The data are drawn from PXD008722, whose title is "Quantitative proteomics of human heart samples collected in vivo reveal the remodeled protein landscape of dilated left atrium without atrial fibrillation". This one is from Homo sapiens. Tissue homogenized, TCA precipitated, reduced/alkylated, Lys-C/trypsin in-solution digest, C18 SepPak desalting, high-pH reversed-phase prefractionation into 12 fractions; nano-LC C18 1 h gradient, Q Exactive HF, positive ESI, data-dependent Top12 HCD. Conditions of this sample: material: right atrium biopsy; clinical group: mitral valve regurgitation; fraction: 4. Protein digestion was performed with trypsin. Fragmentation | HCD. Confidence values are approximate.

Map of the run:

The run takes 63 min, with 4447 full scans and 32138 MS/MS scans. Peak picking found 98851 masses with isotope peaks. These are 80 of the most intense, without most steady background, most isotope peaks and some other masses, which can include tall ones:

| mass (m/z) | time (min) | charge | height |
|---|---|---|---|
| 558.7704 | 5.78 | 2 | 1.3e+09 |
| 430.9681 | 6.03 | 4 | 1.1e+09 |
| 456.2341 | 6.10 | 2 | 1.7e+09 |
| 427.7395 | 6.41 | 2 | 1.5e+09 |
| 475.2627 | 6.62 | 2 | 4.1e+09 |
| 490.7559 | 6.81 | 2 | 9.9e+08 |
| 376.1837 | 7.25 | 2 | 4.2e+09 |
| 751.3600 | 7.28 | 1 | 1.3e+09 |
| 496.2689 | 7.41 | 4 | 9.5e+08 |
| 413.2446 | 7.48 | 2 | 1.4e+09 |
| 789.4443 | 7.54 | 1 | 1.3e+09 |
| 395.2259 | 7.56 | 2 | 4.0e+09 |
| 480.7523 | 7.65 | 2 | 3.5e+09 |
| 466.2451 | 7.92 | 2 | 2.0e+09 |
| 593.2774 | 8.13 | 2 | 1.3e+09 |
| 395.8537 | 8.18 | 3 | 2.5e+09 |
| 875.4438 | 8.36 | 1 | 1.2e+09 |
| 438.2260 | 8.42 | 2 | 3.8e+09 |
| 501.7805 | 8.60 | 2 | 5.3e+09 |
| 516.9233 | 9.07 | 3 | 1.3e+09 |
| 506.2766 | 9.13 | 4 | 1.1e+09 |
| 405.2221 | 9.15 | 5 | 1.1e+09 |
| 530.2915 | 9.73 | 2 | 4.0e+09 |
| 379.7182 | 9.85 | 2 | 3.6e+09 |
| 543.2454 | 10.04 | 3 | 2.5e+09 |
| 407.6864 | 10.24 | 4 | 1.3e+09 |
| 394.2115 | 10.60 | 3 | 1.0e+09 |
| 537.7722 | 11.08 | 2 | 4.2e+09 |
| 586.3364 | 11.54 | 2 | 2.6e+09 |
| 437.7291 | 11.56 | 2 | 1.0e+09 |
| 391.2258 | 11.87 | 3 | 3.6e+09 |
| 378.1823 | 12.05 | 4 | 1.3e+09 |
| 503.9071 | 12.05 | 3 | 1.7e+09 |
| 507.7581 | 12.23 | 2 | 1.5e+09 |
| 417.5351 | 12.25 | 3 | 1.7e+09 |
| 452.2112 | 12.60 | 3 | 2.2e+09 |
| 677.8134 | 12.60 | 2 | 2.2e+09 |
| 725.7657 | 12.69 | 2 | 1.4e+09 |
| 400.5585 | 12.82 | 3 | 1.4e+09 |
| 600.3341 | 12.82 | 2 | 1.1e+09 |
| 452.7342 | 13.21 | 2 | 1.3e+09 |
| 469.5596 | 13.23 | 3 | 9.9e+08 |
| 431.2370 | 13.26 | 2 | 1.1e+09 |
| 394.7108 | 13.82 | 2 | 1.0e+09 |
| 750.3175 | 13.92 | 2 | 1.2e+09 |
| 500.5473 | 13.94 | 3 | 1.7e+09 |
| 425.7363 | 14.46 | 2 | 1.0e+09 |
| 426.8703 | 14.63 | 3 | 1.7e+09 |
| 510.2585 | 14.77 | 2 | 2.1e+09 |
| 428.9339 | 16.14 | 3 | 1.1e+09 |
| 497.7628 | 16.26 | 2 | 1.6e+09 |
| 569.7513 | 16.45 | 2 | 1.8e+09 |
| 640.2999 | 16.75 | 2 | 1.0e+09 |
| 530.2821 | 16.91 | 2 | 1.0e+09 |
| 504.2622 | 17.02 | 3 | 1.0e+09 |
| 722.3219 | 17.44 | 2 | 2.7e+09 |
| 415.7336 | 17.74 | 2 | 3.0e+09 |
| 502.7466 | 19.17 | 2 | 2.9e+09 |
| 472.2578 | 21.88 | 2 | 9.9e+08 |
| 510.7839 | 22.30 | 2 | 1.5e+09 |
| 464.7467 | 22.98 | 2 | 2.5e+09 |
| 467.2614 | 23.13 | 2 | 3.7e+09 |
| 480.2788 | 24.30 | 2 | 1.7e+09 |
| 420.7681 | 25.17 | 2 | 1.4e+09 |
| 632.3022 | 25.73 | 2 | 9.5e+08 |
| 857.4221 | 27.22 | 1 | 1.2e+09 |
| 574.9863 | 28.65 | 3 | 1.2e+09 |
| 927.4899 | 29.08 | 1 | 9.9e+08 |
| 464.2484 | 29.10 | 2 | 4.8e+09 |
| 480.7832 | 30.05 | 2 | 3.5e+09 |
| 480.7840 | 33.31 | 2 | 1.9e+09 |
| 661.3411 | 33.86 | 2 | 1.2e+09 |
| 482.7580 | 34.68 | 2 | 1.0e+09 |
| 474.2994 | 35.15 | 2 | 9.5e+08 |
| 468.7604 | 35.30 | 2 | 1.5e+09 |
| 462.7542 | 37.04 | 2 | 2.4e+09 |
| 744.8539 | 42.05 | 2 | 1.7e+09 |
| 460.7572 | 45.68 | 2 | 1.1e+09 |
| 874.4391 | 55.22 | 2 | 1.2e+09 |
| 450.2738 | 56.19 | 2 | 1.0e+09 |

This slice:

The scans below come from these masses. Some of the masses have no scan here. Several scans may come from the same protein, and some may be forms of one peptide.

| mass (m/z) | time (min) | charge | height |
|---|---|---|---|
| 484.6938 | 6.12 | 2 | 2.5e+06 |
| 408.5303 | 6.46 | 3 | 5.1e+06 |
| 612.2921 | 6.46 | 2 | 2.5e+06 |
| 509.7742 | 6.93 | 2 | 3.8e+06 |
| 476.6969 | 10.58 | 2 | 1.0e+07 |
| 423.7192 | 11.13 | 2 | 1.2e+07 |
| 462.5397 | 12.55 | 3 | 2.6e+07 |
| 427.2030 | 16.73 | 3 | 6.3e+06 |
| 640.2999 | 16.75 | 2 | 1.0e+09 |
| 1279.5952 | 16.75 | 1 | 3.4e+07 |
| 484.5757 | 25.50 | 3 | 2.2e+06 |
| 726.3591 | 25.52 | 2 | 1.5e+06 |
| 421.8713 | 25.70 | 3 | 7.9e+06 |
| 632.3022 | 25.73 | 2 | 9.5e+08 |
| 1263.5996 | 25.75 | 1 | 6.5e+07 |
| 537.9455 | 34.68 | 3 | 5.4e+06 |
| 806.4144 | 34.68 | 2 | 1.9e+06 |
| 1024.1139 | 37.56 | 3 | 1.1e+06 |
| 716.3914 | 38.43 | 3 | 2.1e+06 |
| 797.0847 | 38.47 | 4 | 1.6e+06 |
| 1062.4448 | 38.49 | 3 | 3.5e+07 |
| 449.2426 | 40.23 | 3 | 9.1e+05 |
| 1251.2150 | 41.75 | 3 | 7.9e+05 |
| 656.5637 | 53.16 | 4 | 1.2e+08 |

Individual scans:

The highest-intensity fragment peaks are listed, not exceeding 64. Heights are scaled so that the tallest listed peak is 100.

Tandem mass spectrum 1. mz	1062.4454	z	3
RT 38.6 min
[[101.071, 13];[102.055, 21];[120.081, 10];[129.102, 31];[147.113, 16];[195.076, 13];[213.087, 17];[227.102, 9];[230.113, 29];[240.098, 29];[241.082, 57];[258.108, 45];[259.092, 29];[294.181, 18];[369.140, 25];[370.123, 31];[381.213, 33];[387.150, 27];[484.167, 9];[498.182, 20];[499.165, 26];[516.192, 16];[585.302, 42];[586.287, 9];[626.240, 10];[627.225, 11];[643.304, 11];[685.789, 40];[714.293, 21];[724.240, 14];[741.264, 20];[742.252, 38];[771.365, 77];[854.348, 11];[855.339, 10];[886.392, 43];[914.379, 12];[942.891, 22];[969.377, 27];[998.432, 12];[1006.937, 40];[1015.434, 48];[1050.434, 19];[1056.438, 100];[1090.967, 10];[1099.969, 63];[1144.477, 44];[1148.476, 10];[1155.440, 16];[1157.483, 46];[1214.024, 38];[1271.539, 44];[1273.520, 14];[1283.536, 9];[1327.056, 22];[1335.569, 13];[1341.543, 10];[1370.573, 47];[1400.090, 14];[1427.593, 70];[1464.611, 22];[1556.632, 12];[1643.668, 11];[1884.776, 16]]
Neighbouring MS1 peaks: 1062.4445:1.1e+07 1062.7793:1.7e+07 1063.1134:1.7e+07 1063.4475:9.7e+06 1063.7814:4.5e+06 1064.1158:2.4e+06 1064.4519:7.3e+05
Fragment annotation: 147.113: y1 +K, 294.181: y2 +F, 381.213: y3 +S, 585.302: y5 +GF, 771.365: y7 +GE, 886.392: y8 +D, 1015.434: y9 +E, 1144.477: y10 +E, 1273.520: y11 +E, 1370.573: y12 +P, 685.789: y12^2+, 1427.593: y13 +G, 714.293: y13^2+, 1556.632: y14 +E, 1643.668: y15 +S, 914.379: y17^2+ +PS, 1884.776: y18 +G, 942.891: y18^2+, 1006.937: y19^2+ +K, 1099.969: y21^2+ +GE, 1157.483: y22^2+ +D, 1214.024: y23^2+ +L, 1271.539: y24^2+ +D, 1335.569: y25^2+ +Q, 1400.090: y26^2+ +E, 1464.611: y27^2+ +E, 258.108: b2 +QE, 387.150: b3 +E, 516.192: b4 +E, 129.102: y1-H2O, 998.432: y19-NH3^2+, 1090.967: y21-H2O^2+, 1148.476: y22-H2O^2+, 1327.056: y25-NH3^2+, 240.098: b2-H2O, 241.082: b2-NH3, 369.140: b3-H2O, 370.123: b3-NH3, 498.182: b4-H2O, 499.165: b4-NH3, 626.240: b5-H2O, 627.225: b5-NH3, 741.264: b6-H2O, 742.252: b6-NH3, 854.348: b7-H2O, 855.339: b7-NH3, 969.377: b8-H2O, 1155.440: b10-H2O, 1283.536: b11-H2O, 1341.543: b12-NH3, 101.071: a1, 230.113: a2, 1056.438: precursor-H2O^3+, 227.102: internal PE, 259.092: internal EE, 102.055: Imm-E, 120.081: Imm-F
Proposed peptide: QEEEQDLDGEKGPSSEGPEEEDGEGFSFK
Estimated confidence: almost certain, 99%
Protein: Matrix-remodeling-associated protein 7 (MXRA7, P84157)

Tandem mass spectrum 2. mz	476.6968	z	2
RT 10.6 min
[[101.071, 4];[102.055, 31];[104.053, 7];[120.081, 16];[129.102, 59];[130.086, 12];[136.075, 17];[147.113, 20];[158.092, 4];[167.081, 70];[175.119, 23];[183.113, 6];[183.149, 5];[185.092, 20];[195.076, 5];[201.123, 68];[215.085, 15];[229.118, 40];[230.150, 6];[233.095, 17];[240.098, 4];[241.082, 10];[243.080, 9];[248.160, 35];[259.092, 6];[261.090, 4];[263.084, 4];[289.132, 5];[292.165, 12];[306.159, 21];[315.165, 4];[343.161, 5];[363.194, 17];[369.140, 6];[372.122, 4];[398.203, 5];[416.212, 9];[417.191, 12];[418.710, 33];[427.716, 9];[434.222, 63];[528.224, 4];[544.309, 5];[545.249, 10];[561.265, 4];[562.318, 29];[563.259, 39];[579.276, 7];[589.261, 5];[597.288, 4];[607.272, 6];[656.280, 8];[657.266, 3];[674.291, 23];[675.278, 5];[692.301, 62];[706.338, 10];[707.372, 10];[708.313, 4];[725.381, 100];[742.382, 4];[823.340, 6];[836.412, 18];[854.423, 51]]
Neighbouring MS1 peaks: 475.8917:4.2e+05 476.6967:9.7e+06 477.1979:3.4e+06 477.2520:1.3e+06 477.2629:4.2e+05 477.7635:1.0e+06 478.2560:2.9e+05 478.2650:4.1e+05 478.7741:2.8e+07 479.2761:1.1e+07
Fragment annotation: 175.119: y1 +R, 306.159: y2 +M, 434.222: y3 +Q, 563.259: y4 +E, 692.301: y5 +E, 823.340: y6 +M, 261.090: b2 +EM, 158.092: y1-NH3, 289.132: y2-NH3, 417.191: y3-NH3, 545.249: y4-H2O, 674.291: y5-H2O, 675.278: y5-NH3, 243.080: b2-H2O, 372.122: b3-H2O, 102.055: a1, 233.095: a2, 101.071: Imm-Q, 104.053: Imm-M
Proposed peptide: EMEEQMR
Estimated confidence: almost certain, 99%
Protein: Splicing factor, proline- and glutamine-rich (SFPQ, P23246)

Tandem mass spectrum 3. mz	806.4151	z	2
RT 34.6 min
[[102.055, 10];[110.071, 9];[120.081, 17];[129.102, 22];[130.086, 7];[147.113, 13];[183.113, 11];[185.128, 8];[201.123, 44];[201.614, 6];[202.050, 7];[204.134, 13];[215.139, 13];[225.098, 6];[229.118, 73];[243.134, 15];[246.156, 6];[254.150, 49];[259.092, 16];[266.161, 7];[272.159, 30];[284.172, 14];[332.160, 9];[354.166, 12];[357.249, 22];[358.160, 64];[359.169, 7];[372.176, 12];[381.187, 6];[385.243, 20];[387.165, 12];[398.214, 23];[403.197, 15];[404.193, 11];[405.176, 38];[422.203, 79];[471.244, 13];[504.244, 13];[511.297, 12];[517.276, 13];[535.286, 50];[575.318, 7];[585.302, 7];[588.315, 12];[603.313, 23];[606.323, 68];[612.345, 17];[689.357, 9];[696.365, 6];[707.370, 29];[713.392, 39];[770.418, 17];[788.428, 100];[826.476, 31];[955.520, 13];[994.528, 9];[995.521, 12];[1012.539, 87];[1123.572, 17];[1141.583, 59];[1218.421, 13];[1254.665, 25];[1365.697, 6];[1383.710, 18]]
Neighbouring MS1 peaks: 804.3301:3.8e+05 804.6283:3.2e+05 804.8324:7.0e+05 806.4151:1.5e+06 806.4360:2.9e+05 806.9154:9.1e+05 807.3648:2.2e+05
Fragment annotation: 147.113: y1 +K, 284.172: y2 +H, 398.214: y3 +N, 511.297: y4 +L, 612.345: y5 +T, 713.392: y6 +T, 826.476: y7 +I, 955.520: y8 +E, 1012.539: y9 +G, 1141.583: y10 +E, 1254.665: y11 +L, 1383.710: y12 +E, 229.118: b2 +VE, 358.160: b3 +E, 471.244: b4 +L, 129.102: y1-H2O, 130.086: y1-NH3, 266.161: y2-H2O, 381.187: y3-NH3, 696.365: y6-NH3, 994.528: y9-H2O, 995.521: y9-NH3, 1123.572: y10-H2O, 1365.697: y12-H2O, 201.123: a2, 215.139: internal IT, 243.134: internal EL, 259.092: internal EE, 354.166: internal EEL-H2O, 372.176: internal EEL, 102.055: Imm-E, 110.071: Imm-H
Proposed peptide: VEELEGEITTLNHK
Estimated confidence: almost certain, 99%
Protein: Bone marrow stromal antigen 2 (BST2, Q10589)

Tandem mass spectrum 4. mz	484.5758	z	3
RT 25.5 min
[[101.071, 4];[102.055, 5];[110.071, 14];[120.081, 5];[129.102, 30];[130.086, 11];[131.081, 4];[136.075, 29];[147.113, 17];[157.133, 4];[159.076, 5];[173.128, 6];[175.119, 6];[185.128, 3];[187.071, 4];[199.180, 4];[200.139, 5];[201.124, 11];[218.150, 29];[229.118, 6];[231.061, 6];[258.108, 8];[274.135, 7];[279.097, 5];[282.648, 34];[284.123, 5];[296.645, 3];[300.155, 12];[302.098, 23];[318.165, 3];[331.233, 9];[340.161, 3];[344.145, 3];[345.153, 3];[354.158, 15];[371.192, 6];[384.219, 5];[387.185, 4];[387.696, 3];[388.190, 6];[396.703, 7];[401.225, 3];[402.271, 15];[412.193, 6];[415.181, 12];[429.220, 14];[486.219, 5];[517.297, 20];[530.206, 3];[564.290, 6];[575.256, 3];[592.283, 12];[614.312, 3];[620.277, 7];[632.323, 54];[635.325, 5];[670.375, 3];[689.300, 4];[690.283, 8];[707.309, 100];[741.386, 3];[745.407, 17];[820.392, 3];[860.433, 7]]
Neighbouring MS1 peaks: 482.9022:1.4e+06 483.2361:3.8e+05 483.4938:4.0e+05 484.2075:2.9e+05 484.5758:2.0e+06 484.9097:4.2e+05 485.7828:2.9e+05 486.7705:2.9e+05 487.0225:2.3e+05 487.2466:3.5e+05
Fragment annotation: 147.113: y1 +K, 218.150: y2 +A, 331.233: y3 +I, 402.271: y4 +A, 517.297: y5 +D, 632.323: y6 +D, 745.407: y7 +I, 860.433: y8 +D, 429.220: b4, 592.283: b5 +Y, 296.645: b5^2+, 707.309: b6 +D, 354.158: b6^2+, 820.392: b7 +I, 129.102: y1-H2O, 130.086: y1-NH3, 200.139: y2-H2O, 201.124: y2-NH3, 614.312: y6-H2O, 412.193: b4-NH3, 575.256: b5-NH3, 689.300: b6-H2O, 690.283: b6-NH3, 345.153: b6-H2O^2+, 401.225: a4, 564.290: a5, 157.133: internal AI-CO, 159.076: internal DA-CO, 185.128: internal AI, 187.071: internal DA, 229.118: internal DI, 231.061: internal DD, 279.097: internal YD, 300.155: internal DAI, 302.098: internal DDA, 344.145: internal DID, 371.192: internal DAIA, 415.181: internal IDDA, 101.071: Imm-Q, 136.075: Imm-Y
Proposed peptide: SGRQYDIDDAIAK
Estimated confidence: almost certain, 99%
Protein: Plectin (PLEC, Q15149)

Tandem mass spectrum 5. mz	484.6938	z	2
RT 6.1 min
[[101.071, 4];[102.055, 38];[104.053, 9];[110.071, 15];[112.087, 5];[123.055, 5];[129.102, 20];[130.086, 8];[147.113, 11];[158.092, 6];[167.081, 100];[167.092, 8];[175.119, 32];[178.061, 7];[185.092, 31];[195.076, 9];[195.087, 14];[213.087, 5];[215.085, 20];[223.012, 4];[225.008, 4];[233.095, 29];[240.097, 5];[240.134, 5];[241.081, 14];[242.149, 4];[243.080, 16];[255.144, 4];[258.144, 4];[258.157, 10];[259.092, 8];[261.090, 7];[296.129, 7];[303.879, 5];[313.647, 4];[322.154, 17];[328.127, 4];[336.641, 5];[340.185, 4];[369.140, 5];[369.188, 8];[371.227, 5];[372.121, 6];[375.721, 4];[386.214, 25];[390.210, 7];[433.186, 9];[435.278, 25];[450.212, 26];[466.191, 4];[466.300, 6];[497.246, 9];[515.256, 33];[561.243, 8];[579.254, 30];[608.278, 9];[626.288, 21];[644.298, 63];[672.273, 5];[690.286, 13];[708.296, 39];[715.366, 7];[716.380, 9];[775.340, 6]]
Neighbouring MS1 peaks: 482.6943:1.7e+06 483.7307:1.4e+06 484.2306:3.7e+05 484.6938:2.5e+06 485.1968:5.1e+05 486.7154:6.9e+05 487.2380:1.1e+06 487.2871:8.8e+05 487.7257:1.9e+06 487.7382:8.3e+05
Relative to scan 2, the neutral mass is about 15.99 Da heavier. Shared peaks include scan 2's b2 and y1. Shifted by that mass: that scan's y2 to 322.154, y3 to 450.212, y4 to 579.254, y5 to 708.296.
Fragment annotation: 175.119: y1 +R, 322.154: y2 +M(+15.99), 450.212: y3 +Q, 579.254: y4 +E, 708.296: y5 +E, 261.090: b2 +EM, 158.092: y1-NH3, 258.157: y2-CH4SO, 386.214: y3-CH4SO, 433.186: y3-NH3, 515.256: y4-CH4SO, 561.243: y4-H2O, 644.298: y5-CH4SO, 690.286: y5-H2O, 775.340: y6-CH4SO, 243.080: b2-H2O, 372.121: b3-H2O, 102.055: a1, 233.095: a2, 101.071: Imm-Q, 104.053: Imm-M, 112.087: Imm-R-NH3
Proposed peptide: EMEEQM(+15.99)R
Estimated confidence: almost certain, 99%
Protein: Splicing factor, proline- and glutamine-rich (SFPQ, P23246)

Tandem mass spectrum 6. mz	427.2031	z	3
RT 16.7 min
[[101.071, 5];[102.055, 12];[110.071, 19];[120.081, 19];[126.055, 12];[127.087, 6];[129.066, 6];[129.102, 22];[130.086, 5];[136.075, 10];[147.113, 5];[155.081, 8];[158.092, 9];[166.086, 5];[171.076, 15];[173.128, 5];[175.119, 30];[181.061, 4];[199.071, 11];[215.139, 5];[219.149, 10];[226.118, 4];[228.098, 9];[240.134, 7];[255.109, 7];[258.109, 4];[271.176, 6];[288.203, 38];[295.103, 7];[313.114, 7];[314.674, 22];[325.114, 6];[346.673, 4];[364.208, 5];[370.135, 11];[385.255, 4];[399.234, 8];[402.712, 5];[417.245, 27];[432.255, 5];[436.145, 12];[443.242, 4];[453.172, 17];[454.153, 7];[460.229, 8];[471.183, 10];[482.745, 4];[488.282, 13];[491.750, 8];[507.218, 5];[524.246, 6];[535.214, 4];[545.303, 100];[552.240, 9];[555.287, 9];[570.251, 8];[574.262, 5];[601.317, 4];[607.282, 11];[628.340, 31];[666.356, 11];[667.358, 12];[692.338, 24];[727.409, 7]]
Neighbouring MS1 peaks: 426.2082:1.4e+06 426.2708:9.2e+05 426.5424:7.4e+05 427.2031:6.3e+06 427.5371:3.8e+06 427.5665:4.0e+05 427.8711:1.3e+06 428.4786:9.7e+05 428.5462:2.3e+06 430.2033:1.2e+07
Fragment annotation: 175.119: y1 +R, 288.203: y2 +L, 417.245: y3 +E, 488.282: y4 +A, 545.303: y5 +G, 692.338: y6 +M(+15.99), 346.673: y6^2+, 158.092: y1-NH3, 271.176: y2-NH3, 399.234: y3-H2O, 628.340: y6-CH4SO, 314.674: y6-CH4SO^2+, 727.409: y7-CH4SO, 199.071: b2-H2O, 313.114: b3-H2O, 370.135: b4-H2O, 471.183: b5-H2O, 570.251: b6-H2O, 102.055: a1, 101.071: internal GA-CO, 129.066: internal GA, 258.109: internal GAE
Proposed peptide: ESNGTVM(+15.99)GAELR
Estimated confidence: almost certain, 99%
Protein: Myosin light chain 4 (MYL4, P12829)

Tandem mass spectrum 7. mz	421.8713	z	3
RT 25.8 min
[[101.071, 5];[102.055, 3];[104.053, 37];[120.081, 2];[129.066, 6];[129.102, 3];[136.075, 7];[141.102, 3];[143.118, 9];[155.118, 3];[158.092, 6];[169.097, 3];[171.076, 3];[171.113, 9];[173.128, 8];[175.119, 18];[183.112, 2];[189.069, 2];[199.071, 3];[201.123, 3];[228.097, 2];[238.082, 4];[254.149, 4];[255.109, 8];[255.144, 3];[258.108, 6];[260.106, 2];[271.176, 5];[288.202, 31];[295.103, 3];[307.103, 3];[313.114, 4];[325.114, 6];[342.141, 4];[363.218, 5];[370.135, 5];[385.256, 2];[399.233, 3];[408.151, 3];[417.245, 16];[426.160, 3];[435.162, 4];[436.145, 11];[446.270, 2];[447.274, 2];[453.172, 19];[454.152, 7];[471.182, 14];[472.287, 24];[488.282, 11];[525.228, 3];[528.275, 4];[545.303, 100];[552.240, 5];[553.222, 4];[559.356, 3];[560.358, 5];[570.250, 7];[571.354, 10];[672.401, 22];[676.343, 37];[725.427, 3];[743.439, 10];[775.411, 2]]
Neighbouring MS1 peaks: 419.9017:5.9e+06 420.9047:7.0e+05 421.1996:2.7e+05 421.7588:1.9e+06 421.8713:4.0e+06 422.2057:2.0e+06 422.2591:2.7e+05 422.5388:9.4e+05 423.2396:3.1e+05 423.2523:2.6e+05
Relative to scan 6, the neutral mass is about 16.00 Da lighter. Shared peaks include scan 6's y1, y2, y3, y4 and y5. Moved by the same mass: scan 6's y6 to 676.343.
Fragment annotation: 175.119: y1 +R, 288.202: y2 +L, 417.245: y3 +E, 488.282: y4 +A, 545.303: y5 +G, 676.343: y6 +M, 775.411: y7 +V, 158.092: y1-NH3, 271.176: y2-NH3, 399.233: y3-H2O, 528.275: y5-NH3, 199.071: b2-H2O, 313.114: b3-H2O, 370.135: b4-H2O, 471.182: b5-H2O, 570.250: b6-H2O, 102.055: a1, 101.071: internal GA-CO, 129.066: internal GA, 173.128: internal TV-CO, 183.112: internal TV-H2O, 189.069: internal MG, 201.123: internal TV, 258.108: internal GAE, 260.106: internal MGA, 104.053: Imm-M
Proposed peptide: ESNGTVMGAELR
Estimated confidence: almost certain, 99%
Protein: Myosin light chain 4 (MYL4, P12829)

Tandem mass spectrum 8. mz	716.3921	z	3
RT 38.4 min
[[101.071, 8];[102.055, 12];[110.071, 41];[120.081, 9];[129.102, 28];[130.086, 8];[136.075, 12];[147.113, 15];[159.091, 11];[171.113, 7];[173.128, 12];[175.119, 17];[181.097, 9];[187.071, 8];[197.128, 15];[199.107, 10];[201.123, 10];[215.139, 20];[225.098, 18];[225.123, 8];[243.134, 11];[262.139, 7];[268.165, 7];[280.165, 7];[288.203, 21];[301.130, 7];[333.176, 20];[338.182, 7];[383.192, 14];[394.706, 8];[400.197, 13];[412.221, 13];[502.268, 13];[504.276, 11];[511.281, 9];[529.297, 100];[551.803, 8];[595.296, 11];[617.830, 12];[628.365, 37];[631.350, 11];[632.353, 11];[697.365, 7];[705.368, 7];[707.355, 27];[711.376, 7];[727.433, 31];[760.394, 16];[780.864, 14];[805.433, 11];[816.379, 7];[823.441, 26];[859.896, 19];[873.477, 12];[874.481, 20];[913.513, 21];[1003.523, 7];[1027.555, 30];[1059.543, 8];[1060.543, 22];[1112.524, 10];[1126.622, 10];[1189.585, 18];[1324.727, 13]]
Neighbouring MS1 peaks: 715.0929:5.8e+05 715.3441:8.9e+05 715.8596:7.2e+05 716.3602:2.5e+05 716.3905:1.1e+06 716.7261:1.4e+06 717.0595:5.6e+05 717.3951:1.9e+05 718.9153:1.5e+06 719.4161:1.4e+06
Fragment annotation: 147.113: y1 +K, 262.139: y2 +D, 333.176: y3 +A, 529.297: y5 +PV, 628.365: y6 +V, 727.433: y7 +V, 913.513: y8 +W, 1027.555: y9 +N, 1126.622: y10 +V, 1324.727: y12 +PT, 225.098: b2 +HS, 338.182: b3 +L, 823.441: b7, 412.221: b7^2+, 617.830: b11^2+, 129.102: y1-H2O, 130.086: y1-NH3, 805.433: b7-H2O, 1003.523: b9-H2O, 502.268: b9-H2O^2+, 551.803: b10-H2O^2+, 171.113: internal VA, 173.128: internal SL-CO, 181.097: internal PT-H2O, 187.071: internal AD, 197.128: internal VP, 199.107: internal PT, 201.123: internal SL, 268.165: internal PVA, 301.130: internal NW, 383.192: internal PVAD, 400.197: internal VNW, 697.365: internal PTVNWV, 101.071: Imm-Q, 110.071: Imm-H, 159.091: Imm-W
Proposed peptide: HSLKQTQPTVNWVVPVADK
Estimated confidence: almost certain, 99%
Protein: Epidermal growth factor receptor substrate 15-like 1 (EPS15L1, Q9UBC2)

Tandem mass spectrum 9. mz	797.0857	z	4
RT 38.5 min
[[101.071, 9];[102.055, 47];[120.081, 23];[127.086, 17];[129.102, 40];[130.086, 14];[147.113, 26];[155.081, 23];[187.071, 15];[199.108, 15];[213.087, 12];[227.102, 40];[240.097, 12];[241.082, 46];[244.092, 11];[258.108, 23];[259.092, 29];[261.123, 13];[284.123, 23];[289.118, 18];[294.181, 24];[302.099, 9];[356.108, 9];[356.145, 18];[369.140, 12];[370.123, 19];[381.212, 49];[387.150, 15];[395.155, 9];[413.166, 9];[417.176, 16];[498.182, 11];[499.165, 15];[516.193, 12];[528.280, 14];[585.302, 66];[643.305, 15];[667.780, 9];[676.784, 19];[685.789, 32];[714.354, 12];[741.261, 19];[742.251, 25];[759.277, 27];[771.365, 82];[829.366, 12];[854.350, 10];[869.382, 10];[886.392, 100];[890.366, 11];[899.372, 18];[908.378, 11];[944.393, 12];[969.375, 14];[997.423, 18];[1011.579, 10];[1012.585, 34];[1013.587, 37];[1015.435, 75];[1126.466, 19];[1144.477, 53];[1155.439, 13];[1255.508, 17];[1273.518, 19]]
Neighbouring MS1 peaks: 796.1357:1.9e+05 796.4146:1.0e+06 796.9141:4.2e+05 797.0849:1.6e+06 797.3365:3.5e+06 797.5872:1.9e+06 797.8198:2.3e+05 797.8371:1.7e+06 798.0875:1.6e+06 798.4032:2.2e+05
The same neutral mass as scan 1, at another charge and at about the same time. Recurring here: scan 1's y3, y5, y7, y8, y9, y10, y11 and y12^2+.
Fragment annotation: 147.113: y1 +K, 294.181: y2 +F, 381.212: y3 +S, 528.280: y4 +F, 585.302: y5 +G, 771.365: y7 +GE, 886.392: y8 +D, 1015.435: y9 +E, 1144.477: y10 +E, 1273.518: y11 +E, 685.789: y12^2+ +P, 258.108: b2 +QE, 387.150: b3 +E, 516.193: b4 +E, 759.277: b6 +QD, 908.378: b17^2+, 129.102: y1-H2O, 130.086: y1-NH3, 997.423: y9-H2O, 1126.466: y10-H2O, 1255.508: y11-H2O, 676.784: y12-H2O^2+, 240.097: b2-H2O, 241.082: b2-NH3, 369.140: b3-H2O, 370.123: b3-NH3, 498.182: b4-H2O, 499.165: b4-NH3, 741.261: b6-H2O, 742.251: b6-NH3, 854.350: b7-H2O, 969.375: b8-H2O, 1155.439: b10-H2O, 899.372: b17-H2O^2+, 101.071: a1, 127.086: internal GP-CO, 155.081: internal GP, 187.071: internal GE, 199.108: internal PE-CO, 227.102: internal PE, 244.092: internal QD, 259.092: internal EE, 284.123: internal EGP, 302.099: internal DGE, 356.145: internal PEE, 413.166: internal EGPE, 102.055: Imm-E, 120.081: Imm-F
Proposed peptide: QEEEQDLDGEKGPSSEGPEEEDGEGFSFK
Estimated confidence: almost certain, 99%
Protein: Matrix-remodeling-associated protein 7 (MXRA7, P84157)

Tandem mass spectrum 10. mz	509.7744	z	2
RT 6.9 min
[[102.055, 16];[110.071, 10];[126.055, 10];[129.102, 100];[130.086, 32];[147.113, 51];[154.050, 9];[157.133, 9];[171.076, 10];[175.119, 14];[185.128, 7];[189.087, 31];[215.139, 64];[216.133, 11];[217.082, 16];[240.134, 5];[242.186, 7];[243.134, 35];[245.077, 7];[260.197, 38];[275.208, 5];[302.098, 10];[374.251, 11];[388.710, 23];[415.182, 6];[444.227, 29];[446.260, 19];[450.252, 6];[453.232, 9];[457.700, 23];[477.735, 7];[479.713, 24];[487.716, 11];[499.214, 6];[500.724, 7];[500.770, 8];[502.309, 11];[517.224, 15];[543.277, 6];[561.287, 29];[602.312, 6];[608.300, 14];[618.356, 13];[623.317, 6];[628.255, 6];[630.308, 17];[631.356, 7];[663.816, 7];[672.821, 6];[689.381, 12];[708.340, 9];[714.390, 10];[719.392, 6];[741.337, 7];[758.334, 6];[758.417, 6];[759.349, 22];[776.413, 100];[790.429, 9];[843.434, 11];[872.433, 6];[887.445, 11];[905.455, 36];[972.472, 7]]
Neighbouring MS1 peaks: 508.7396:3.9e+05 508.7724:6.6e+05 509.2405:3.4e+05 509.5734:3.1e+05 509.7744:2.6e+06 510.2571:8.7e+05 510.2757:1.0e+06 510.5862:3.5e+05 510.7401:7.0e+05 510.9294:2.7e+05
Fragment annotation: 147.113: y1 +K, 260.197: y2 +I, 446.260: y4 +GE, 561.287: y5 +D, 689.381: y6 +K, 776.413: y7 +S, 388.710: y7^2+, 905.455: y8 +E, 453.232: y8^2+, 243.134: b2 +LE, 630.308: b6, 759.349: b7 +E, 872.433: b8 +I, 129.102: y1-H2O, 130.086: y1-NH3, 242.186: y2-H2O, 543.277: y5-H2O, 887.445: y8-H2O, 444.227: y8-H2O^2+, 741.337: b7-H2O, 215.139: a2, 602.312: a6, 500.770: precursor-H2O^2+, 189.087: internal ES-CO, 216.133: internal SK, 217.082: internal ES, 302.098: internal DGE, 415.182: internal DGEI, 102.055: Imm-E
Proposed peptide: LESKDGEIK
Estimated confidence: almost certain, 99%
Protein: Isoform 2 of Delta-sarcoglycan (SGCD, Q92629-2) (or a close relative)

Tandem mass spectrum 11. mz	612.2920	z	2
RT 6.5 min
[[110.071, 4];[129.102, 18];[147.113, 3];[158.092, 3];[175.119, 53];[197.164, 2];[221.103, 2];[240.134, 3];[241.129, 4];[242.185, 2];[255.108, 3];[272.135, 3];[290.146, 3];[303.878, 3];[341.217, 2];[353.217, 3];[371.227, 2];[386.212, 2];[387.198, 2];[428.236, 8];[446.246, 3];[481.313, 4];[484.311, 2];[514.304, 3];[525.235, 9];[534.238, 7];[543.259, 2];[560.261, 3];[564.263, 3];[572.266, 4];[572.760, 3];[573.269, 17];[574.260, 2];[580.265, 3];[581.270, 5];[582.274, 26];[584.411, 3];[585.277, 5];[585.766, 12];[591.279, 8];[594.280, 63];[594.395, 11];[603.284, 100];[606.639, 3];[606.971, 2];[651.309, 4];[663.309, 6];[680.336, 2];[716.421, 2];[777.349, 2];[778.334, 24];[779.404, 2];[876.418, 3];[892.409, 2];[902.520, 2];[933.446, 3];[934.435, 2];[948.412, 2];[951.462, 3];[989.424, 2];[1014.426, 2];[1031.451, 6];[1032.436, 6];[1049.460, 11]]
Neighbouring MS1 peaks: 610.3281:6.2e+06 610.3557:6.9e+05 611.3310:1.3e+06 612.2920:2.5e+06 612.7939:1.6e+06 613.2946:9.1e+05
Fragment annotation: 175.119: y1 +R, 290.146: y2 +D, 446.246: y3 +R, 387.198: b3 +TRE, 663.309: b5 +FE, 778.334: b6 +D, 934.435: b7 +R, 1049.460: b8 +D, 525.235: b8^2+, 158.092: y1-NH3, 272.135: y2-H2O, 428.236: y3-H2O, 543.259: y4-H2O, 948.412: y7-H2O, 241.129: b2-NH3, 1031.451: b8-H2O, 1032.436: b8-NH3, 603.284: precursor-H2O^2+
Proposed peptide: TREFEDRDR
Estimated confidence: almost certain, 98%
Protein: Core-binding factor subunit beta (CBFB, Q13951)

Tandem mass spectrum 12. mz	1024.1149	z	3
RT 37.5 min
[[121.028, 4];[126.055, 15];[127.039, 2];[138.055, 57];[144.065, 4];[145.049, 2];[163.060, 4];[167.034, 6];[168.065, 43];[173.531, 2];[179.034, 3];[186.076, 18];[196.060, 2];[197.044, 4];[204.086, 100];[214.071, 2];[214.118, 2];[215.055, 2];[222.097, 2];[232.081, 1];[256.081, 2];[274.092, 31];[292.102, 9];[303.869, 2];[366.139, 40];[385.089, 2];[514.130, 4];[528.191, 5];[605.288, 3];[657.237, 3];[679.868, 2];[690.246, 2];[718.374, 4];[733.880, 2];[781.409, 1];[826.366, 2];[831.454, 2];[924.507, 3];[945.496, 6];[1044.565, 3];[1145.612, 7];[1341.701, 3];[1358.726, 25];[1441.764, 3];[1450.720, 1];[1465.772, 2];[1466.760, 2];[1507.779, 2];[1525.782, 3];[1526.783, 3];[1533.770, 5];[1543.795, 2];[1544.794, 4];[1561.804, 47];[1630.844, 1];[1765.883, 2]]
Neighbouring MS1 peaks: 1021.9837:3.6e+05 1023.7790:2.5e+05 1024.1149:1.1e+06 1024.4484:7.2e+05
Fragment annotation: 605.288: y5, 718.374: y6 +L, 831.454: y7 +I, 945.496: y8 +N, 1044.565: y9 +V, 1145.612: y10 +T, 214.118: b2 +NV, 138.055: HexNAc fragment, 144.065: HexNAc fragment, 168.065: HexNAc-2H2O, 186.076: HexNAc-H2O, 204.086: HexNAc, 274.092: NeuAc-H2O, 292.102: NeuAc, 366.139: HexHexNAc, 528.191: Hex2HexNAc, 657.237: HexHexNAcNeuAc, 679.868: Y0^2+, 781.409: Y1^2+, 1358.726: Y0, 1561.804: Y1
Proposed peptide: N(+1710.60)VTVNILNDQTK isolated at M+1
Estimated confidence: highly likely, 90%
Protein: Isoform 2 of Delta-sarcoglycan (SGCD, Q92629-2) (or a close relative)

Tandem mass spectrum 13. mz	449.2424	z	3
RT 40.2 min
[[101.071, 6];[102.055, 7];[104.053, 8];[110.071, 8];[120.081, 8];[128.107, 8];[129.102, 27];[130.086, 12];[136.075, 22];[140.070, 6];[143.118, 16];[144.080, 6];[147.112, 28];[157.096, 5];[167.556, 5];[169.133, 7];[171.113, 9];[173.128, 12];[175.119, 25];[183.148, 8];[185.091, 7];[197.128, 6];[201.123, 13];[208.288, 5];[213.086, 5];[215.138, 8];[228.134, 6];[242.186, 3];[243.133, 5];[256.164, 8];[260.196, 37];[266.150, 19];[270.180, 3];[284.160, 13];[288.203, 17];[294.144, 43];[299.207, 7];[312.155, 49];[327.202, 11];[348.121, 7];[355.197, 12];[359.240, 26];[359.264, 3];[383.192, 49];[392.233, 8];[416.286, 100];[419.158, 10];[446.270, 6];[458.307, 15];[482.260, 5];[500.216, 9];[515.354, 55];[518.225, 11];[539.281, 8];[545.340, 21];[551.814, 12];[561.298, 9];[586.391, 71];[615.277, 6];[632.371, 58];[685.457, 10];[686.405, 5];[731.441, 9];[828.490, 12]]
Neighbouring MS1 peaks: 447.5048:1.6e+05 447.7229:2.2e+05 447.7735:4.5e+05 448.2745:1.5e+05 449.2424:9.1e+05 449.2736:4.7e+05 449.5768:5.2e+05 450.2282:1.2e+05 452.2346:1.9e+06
Fragment annotation: 175.119: y1 +R, 288.203: y2 +L, 359.240: y3 +A, 458.307: y4 +V, 545.340: y5 +S, 632.371: y6 +S, 731.441: y7 +V, 828.490: y8 +P, 201.123: b2 +VT, 518.225: b5 +MDA, 615.277: b6 +P, 500.216: b5-H2O, 173.128: a2, 266.150: internal PVS-H2O, 284.160: internal PVS, 348.121: internal TMD, 355.197: internal APVS, 383.192: internal DAPV, 419.158: internal TMDA, 104.053: Imm-M
Proposed peptide: VTMDAPVSSVALR
Estimated confidence: almost certain, 99%
Protein: Regucalcin (RGN, Q15493)

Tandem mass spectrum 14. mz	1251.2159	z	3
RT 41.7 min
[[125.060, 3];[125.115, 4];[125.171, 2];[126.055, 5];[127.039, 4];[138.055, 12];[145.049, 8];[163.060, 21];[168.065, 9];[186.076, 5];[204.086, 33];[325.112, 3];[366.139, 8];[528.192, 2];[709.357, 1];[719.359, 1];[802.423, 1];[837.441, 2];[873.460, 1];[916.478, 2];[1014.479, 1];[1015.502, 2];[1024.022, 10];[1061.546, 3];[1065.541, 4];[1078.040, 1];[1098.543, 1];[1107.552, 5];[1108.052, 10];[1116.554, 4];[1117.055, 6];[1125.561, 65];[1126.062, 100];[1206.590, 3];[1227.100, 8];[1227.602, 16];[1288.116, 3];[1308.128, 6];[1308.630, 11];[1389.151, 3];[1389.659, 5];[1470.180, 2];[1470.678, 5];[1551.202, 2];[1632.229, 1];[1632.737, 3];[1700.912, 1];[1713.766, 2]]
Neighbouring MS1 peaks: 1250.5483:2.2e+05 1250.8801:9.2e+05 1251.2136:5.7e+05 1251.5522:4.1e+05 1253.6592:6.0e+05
Fragment annotation: no ion series assigned
Proposed peptide: no peptide assigned

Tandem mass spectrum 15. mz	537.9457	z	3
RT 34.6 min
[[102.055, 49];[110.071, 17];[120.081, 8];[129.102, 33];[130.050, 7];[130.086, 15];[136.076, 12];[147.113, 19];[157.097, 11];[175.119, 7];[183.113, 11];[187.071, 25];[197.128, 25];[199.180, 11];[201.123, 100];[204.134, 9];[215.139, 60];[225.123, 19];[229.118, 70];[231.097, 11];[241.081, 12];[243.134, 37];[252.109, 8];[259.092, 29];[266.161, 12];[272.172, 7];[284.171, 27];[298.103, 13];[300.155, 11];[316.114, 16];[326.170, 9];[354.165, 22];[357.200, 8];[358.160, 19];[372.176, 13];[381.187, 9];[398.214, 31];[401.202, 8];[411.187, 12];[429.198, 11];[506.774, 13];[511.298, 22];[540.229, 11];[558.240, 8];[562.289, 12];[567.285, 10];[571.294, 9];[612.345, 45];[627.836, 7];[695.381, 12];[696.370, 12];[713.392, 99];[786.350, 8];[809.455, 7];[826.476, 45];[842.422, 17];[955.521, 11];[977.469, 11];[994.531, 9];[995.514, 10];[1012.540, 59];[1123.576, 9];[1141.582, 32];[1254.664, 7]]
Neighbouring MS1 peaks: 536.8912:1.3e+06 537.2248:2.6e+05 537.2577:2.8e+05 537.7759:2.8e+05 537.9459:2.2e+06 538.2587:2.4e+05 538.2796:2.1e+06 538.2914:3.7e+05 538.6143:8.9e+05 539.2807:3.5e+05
Same neutral mass as scan 3, in a different charge state and at about the same time. The peaks in common include that scan's y4, y5, y6, y7, y8, y9, y10 and y11.
Fragment annotation: 147.113: y1 +K, 284.171: y2 +H, 398.214: y3 +N, 511.298: y4 +L, 612.345: y5 +T, 713.392: y6 +T, 357.200: y6^2+, 826.476: y7 +I, 955.521: y8 +E, 1012.540: y9 +G, 506.774: y9^2+, 1141.582: y10 +E, 571.294: y10^2+, 1254.664: y11 +L, 627.836: y11^2+, 229.118: b2 +VE, 358.160: b3 +E, 786.350: b7, 129.102: y1-H2O, 130.086: y1-NH3, 266.161: y2-H2O, 381.187: y3-NH3, 695.381: y6-H2O, 696.370: y6-NH3, 809.455: y7-NH3, 994.531: y9-H2O, 995.514: y9-NH3, 1123.576: y10-H2O, 562.289: y10-H2O^2+, 201.123: a2, 187.071: internal EG, 197.128: internal IT-H2O, 215.139: internal IT, 225.123: internal EL-H2O, 231.097: internal EE-CO, 241.081: internal EE-H2O, 243.134: internal EL, 252.109: internal NH, 259.092: internal EE, 298.103: internal EGE-H2O, 300.155: internal LEG, 316.114: internal EGE, 354.165: internal EEL-H2O, 372.176: internal EEL, 401.202: internal GEIT, 429.198: internal ELEG, 102.055: Imm-E, 110.071: Imm-H
Proposed peptide: VEELEGEITTLNHK
Estimated confidence: almost certain, 99%
Protein: Bone marrow stromal antigen 2 (BST2, Q10589)

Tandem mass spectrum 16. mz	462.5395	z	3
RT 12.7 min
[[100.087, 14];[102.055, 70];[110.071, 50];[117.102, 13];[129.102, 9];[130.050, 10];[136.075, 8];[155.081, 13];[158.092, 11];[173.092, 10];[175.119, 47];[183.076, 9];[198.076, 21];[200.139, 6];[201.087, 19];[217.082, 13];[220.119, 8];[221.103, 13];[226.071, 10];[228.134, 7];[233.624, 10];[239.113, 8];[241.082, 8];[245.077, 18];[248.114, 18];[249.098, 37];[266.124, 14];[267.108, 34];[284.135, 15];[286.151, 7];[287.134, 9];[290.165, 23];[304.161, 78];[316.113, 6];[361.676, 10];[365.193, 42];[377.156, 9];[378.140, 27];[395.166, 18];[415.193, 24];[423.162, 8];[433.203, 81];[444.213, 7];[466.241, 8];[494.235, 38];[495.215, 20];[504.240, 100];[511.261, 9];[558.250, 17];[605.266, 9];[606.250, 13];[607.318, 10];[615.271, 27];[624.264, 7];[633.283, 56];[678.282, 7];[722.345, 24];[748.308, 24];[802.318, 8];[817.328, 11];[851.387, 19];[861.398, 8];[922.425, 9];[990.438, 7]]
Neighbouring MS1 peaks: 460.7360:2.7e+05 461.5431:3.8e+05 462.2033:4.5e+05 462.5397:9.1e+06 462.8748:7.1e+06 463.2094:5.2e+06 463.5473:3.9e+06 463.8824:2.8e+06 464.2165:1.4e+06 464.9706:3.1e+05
Fragment annotation: no ion series assigned
Proposed peptide: no peptide assigned

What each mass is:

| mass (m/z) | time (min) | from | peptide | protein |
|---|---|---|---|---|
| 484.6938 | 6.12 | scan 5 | EMEEQM(+15.99)R | SFPQ |
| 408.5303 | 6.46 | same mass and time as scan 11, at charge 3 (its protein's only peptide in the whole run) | TREFEDRDR | CBFB (rests on one peptide) |
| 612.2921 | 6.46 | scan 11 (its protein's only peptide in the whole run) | TREFEDRDR | CBFB (rests on one peptide) |
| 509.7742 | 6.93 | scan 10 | LESKDGEIK | SGCD (or a close relative) |
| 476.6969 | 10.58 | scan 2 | EMEEQMR | SFPQ |
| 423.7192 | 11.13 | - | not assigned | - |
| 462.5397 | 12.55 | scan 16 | not assigned | - |
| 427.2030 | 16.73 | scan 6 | ESNGTVM(+15.99)GAELR | MYL4 |
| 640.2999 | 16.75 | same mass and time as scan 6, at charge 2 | ESNGTVM(+15.99)GAELR | MYL4 |
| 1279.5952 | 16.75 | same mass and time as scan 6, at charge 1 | ESNGTVM(+15.99)GAELR | MYL4 |
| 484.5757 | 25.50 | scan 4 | SGRQYDIDDAIAK | PLEC |
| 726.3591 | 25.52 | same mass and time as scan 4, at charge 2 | SGRQYDIDDAIAK | PLEC |
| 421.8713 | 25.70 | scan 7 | ESNGTVMGAELR | MYL4 |
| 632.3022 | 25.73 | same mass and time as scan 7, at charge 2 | ESNGTVMGAELR | MYL4 |
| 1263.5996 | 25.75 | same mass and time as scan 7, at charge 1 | ESNGTVMGAELR | MYL4 |
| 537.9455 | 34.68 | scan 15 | VEELEGEITTLNHK | BST2 |
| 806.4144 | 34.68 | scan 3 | VEELEGEITTLNHK | BST2 |
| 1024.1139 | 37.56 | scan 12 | N(+1710.60)VTVNILNDQTK isolated at M+1 | SGCD (or a close relative) |
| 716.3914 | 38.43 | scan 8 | HSLKQTQPTVNWVVPVADK | EPS15L1 |
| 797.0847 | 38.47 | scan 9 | QEEEQDLDGEKGPSSEGPEEEDGEGFSFK | MXRA7 |
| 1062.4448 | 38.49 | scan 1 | QEEEQDLDGEKGPSSEGPEEEDGEGFSFK | MXRA7 |
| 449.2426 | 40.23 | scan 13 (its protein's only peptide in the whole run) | VTMDAPVSSVALR | RGN (rests on one peptide) |
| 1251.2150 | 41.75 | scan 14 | not assigned | - |
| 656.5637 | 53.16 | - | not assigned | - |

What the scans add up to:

- Scans 10 and 12: 2 peptides of Isoform 2 of Delta-sarcoglycan (SGCD, Q92629-2). These scans cover residues 109-120 and 227-235 of its 290 residues. Each could also come from a close relative.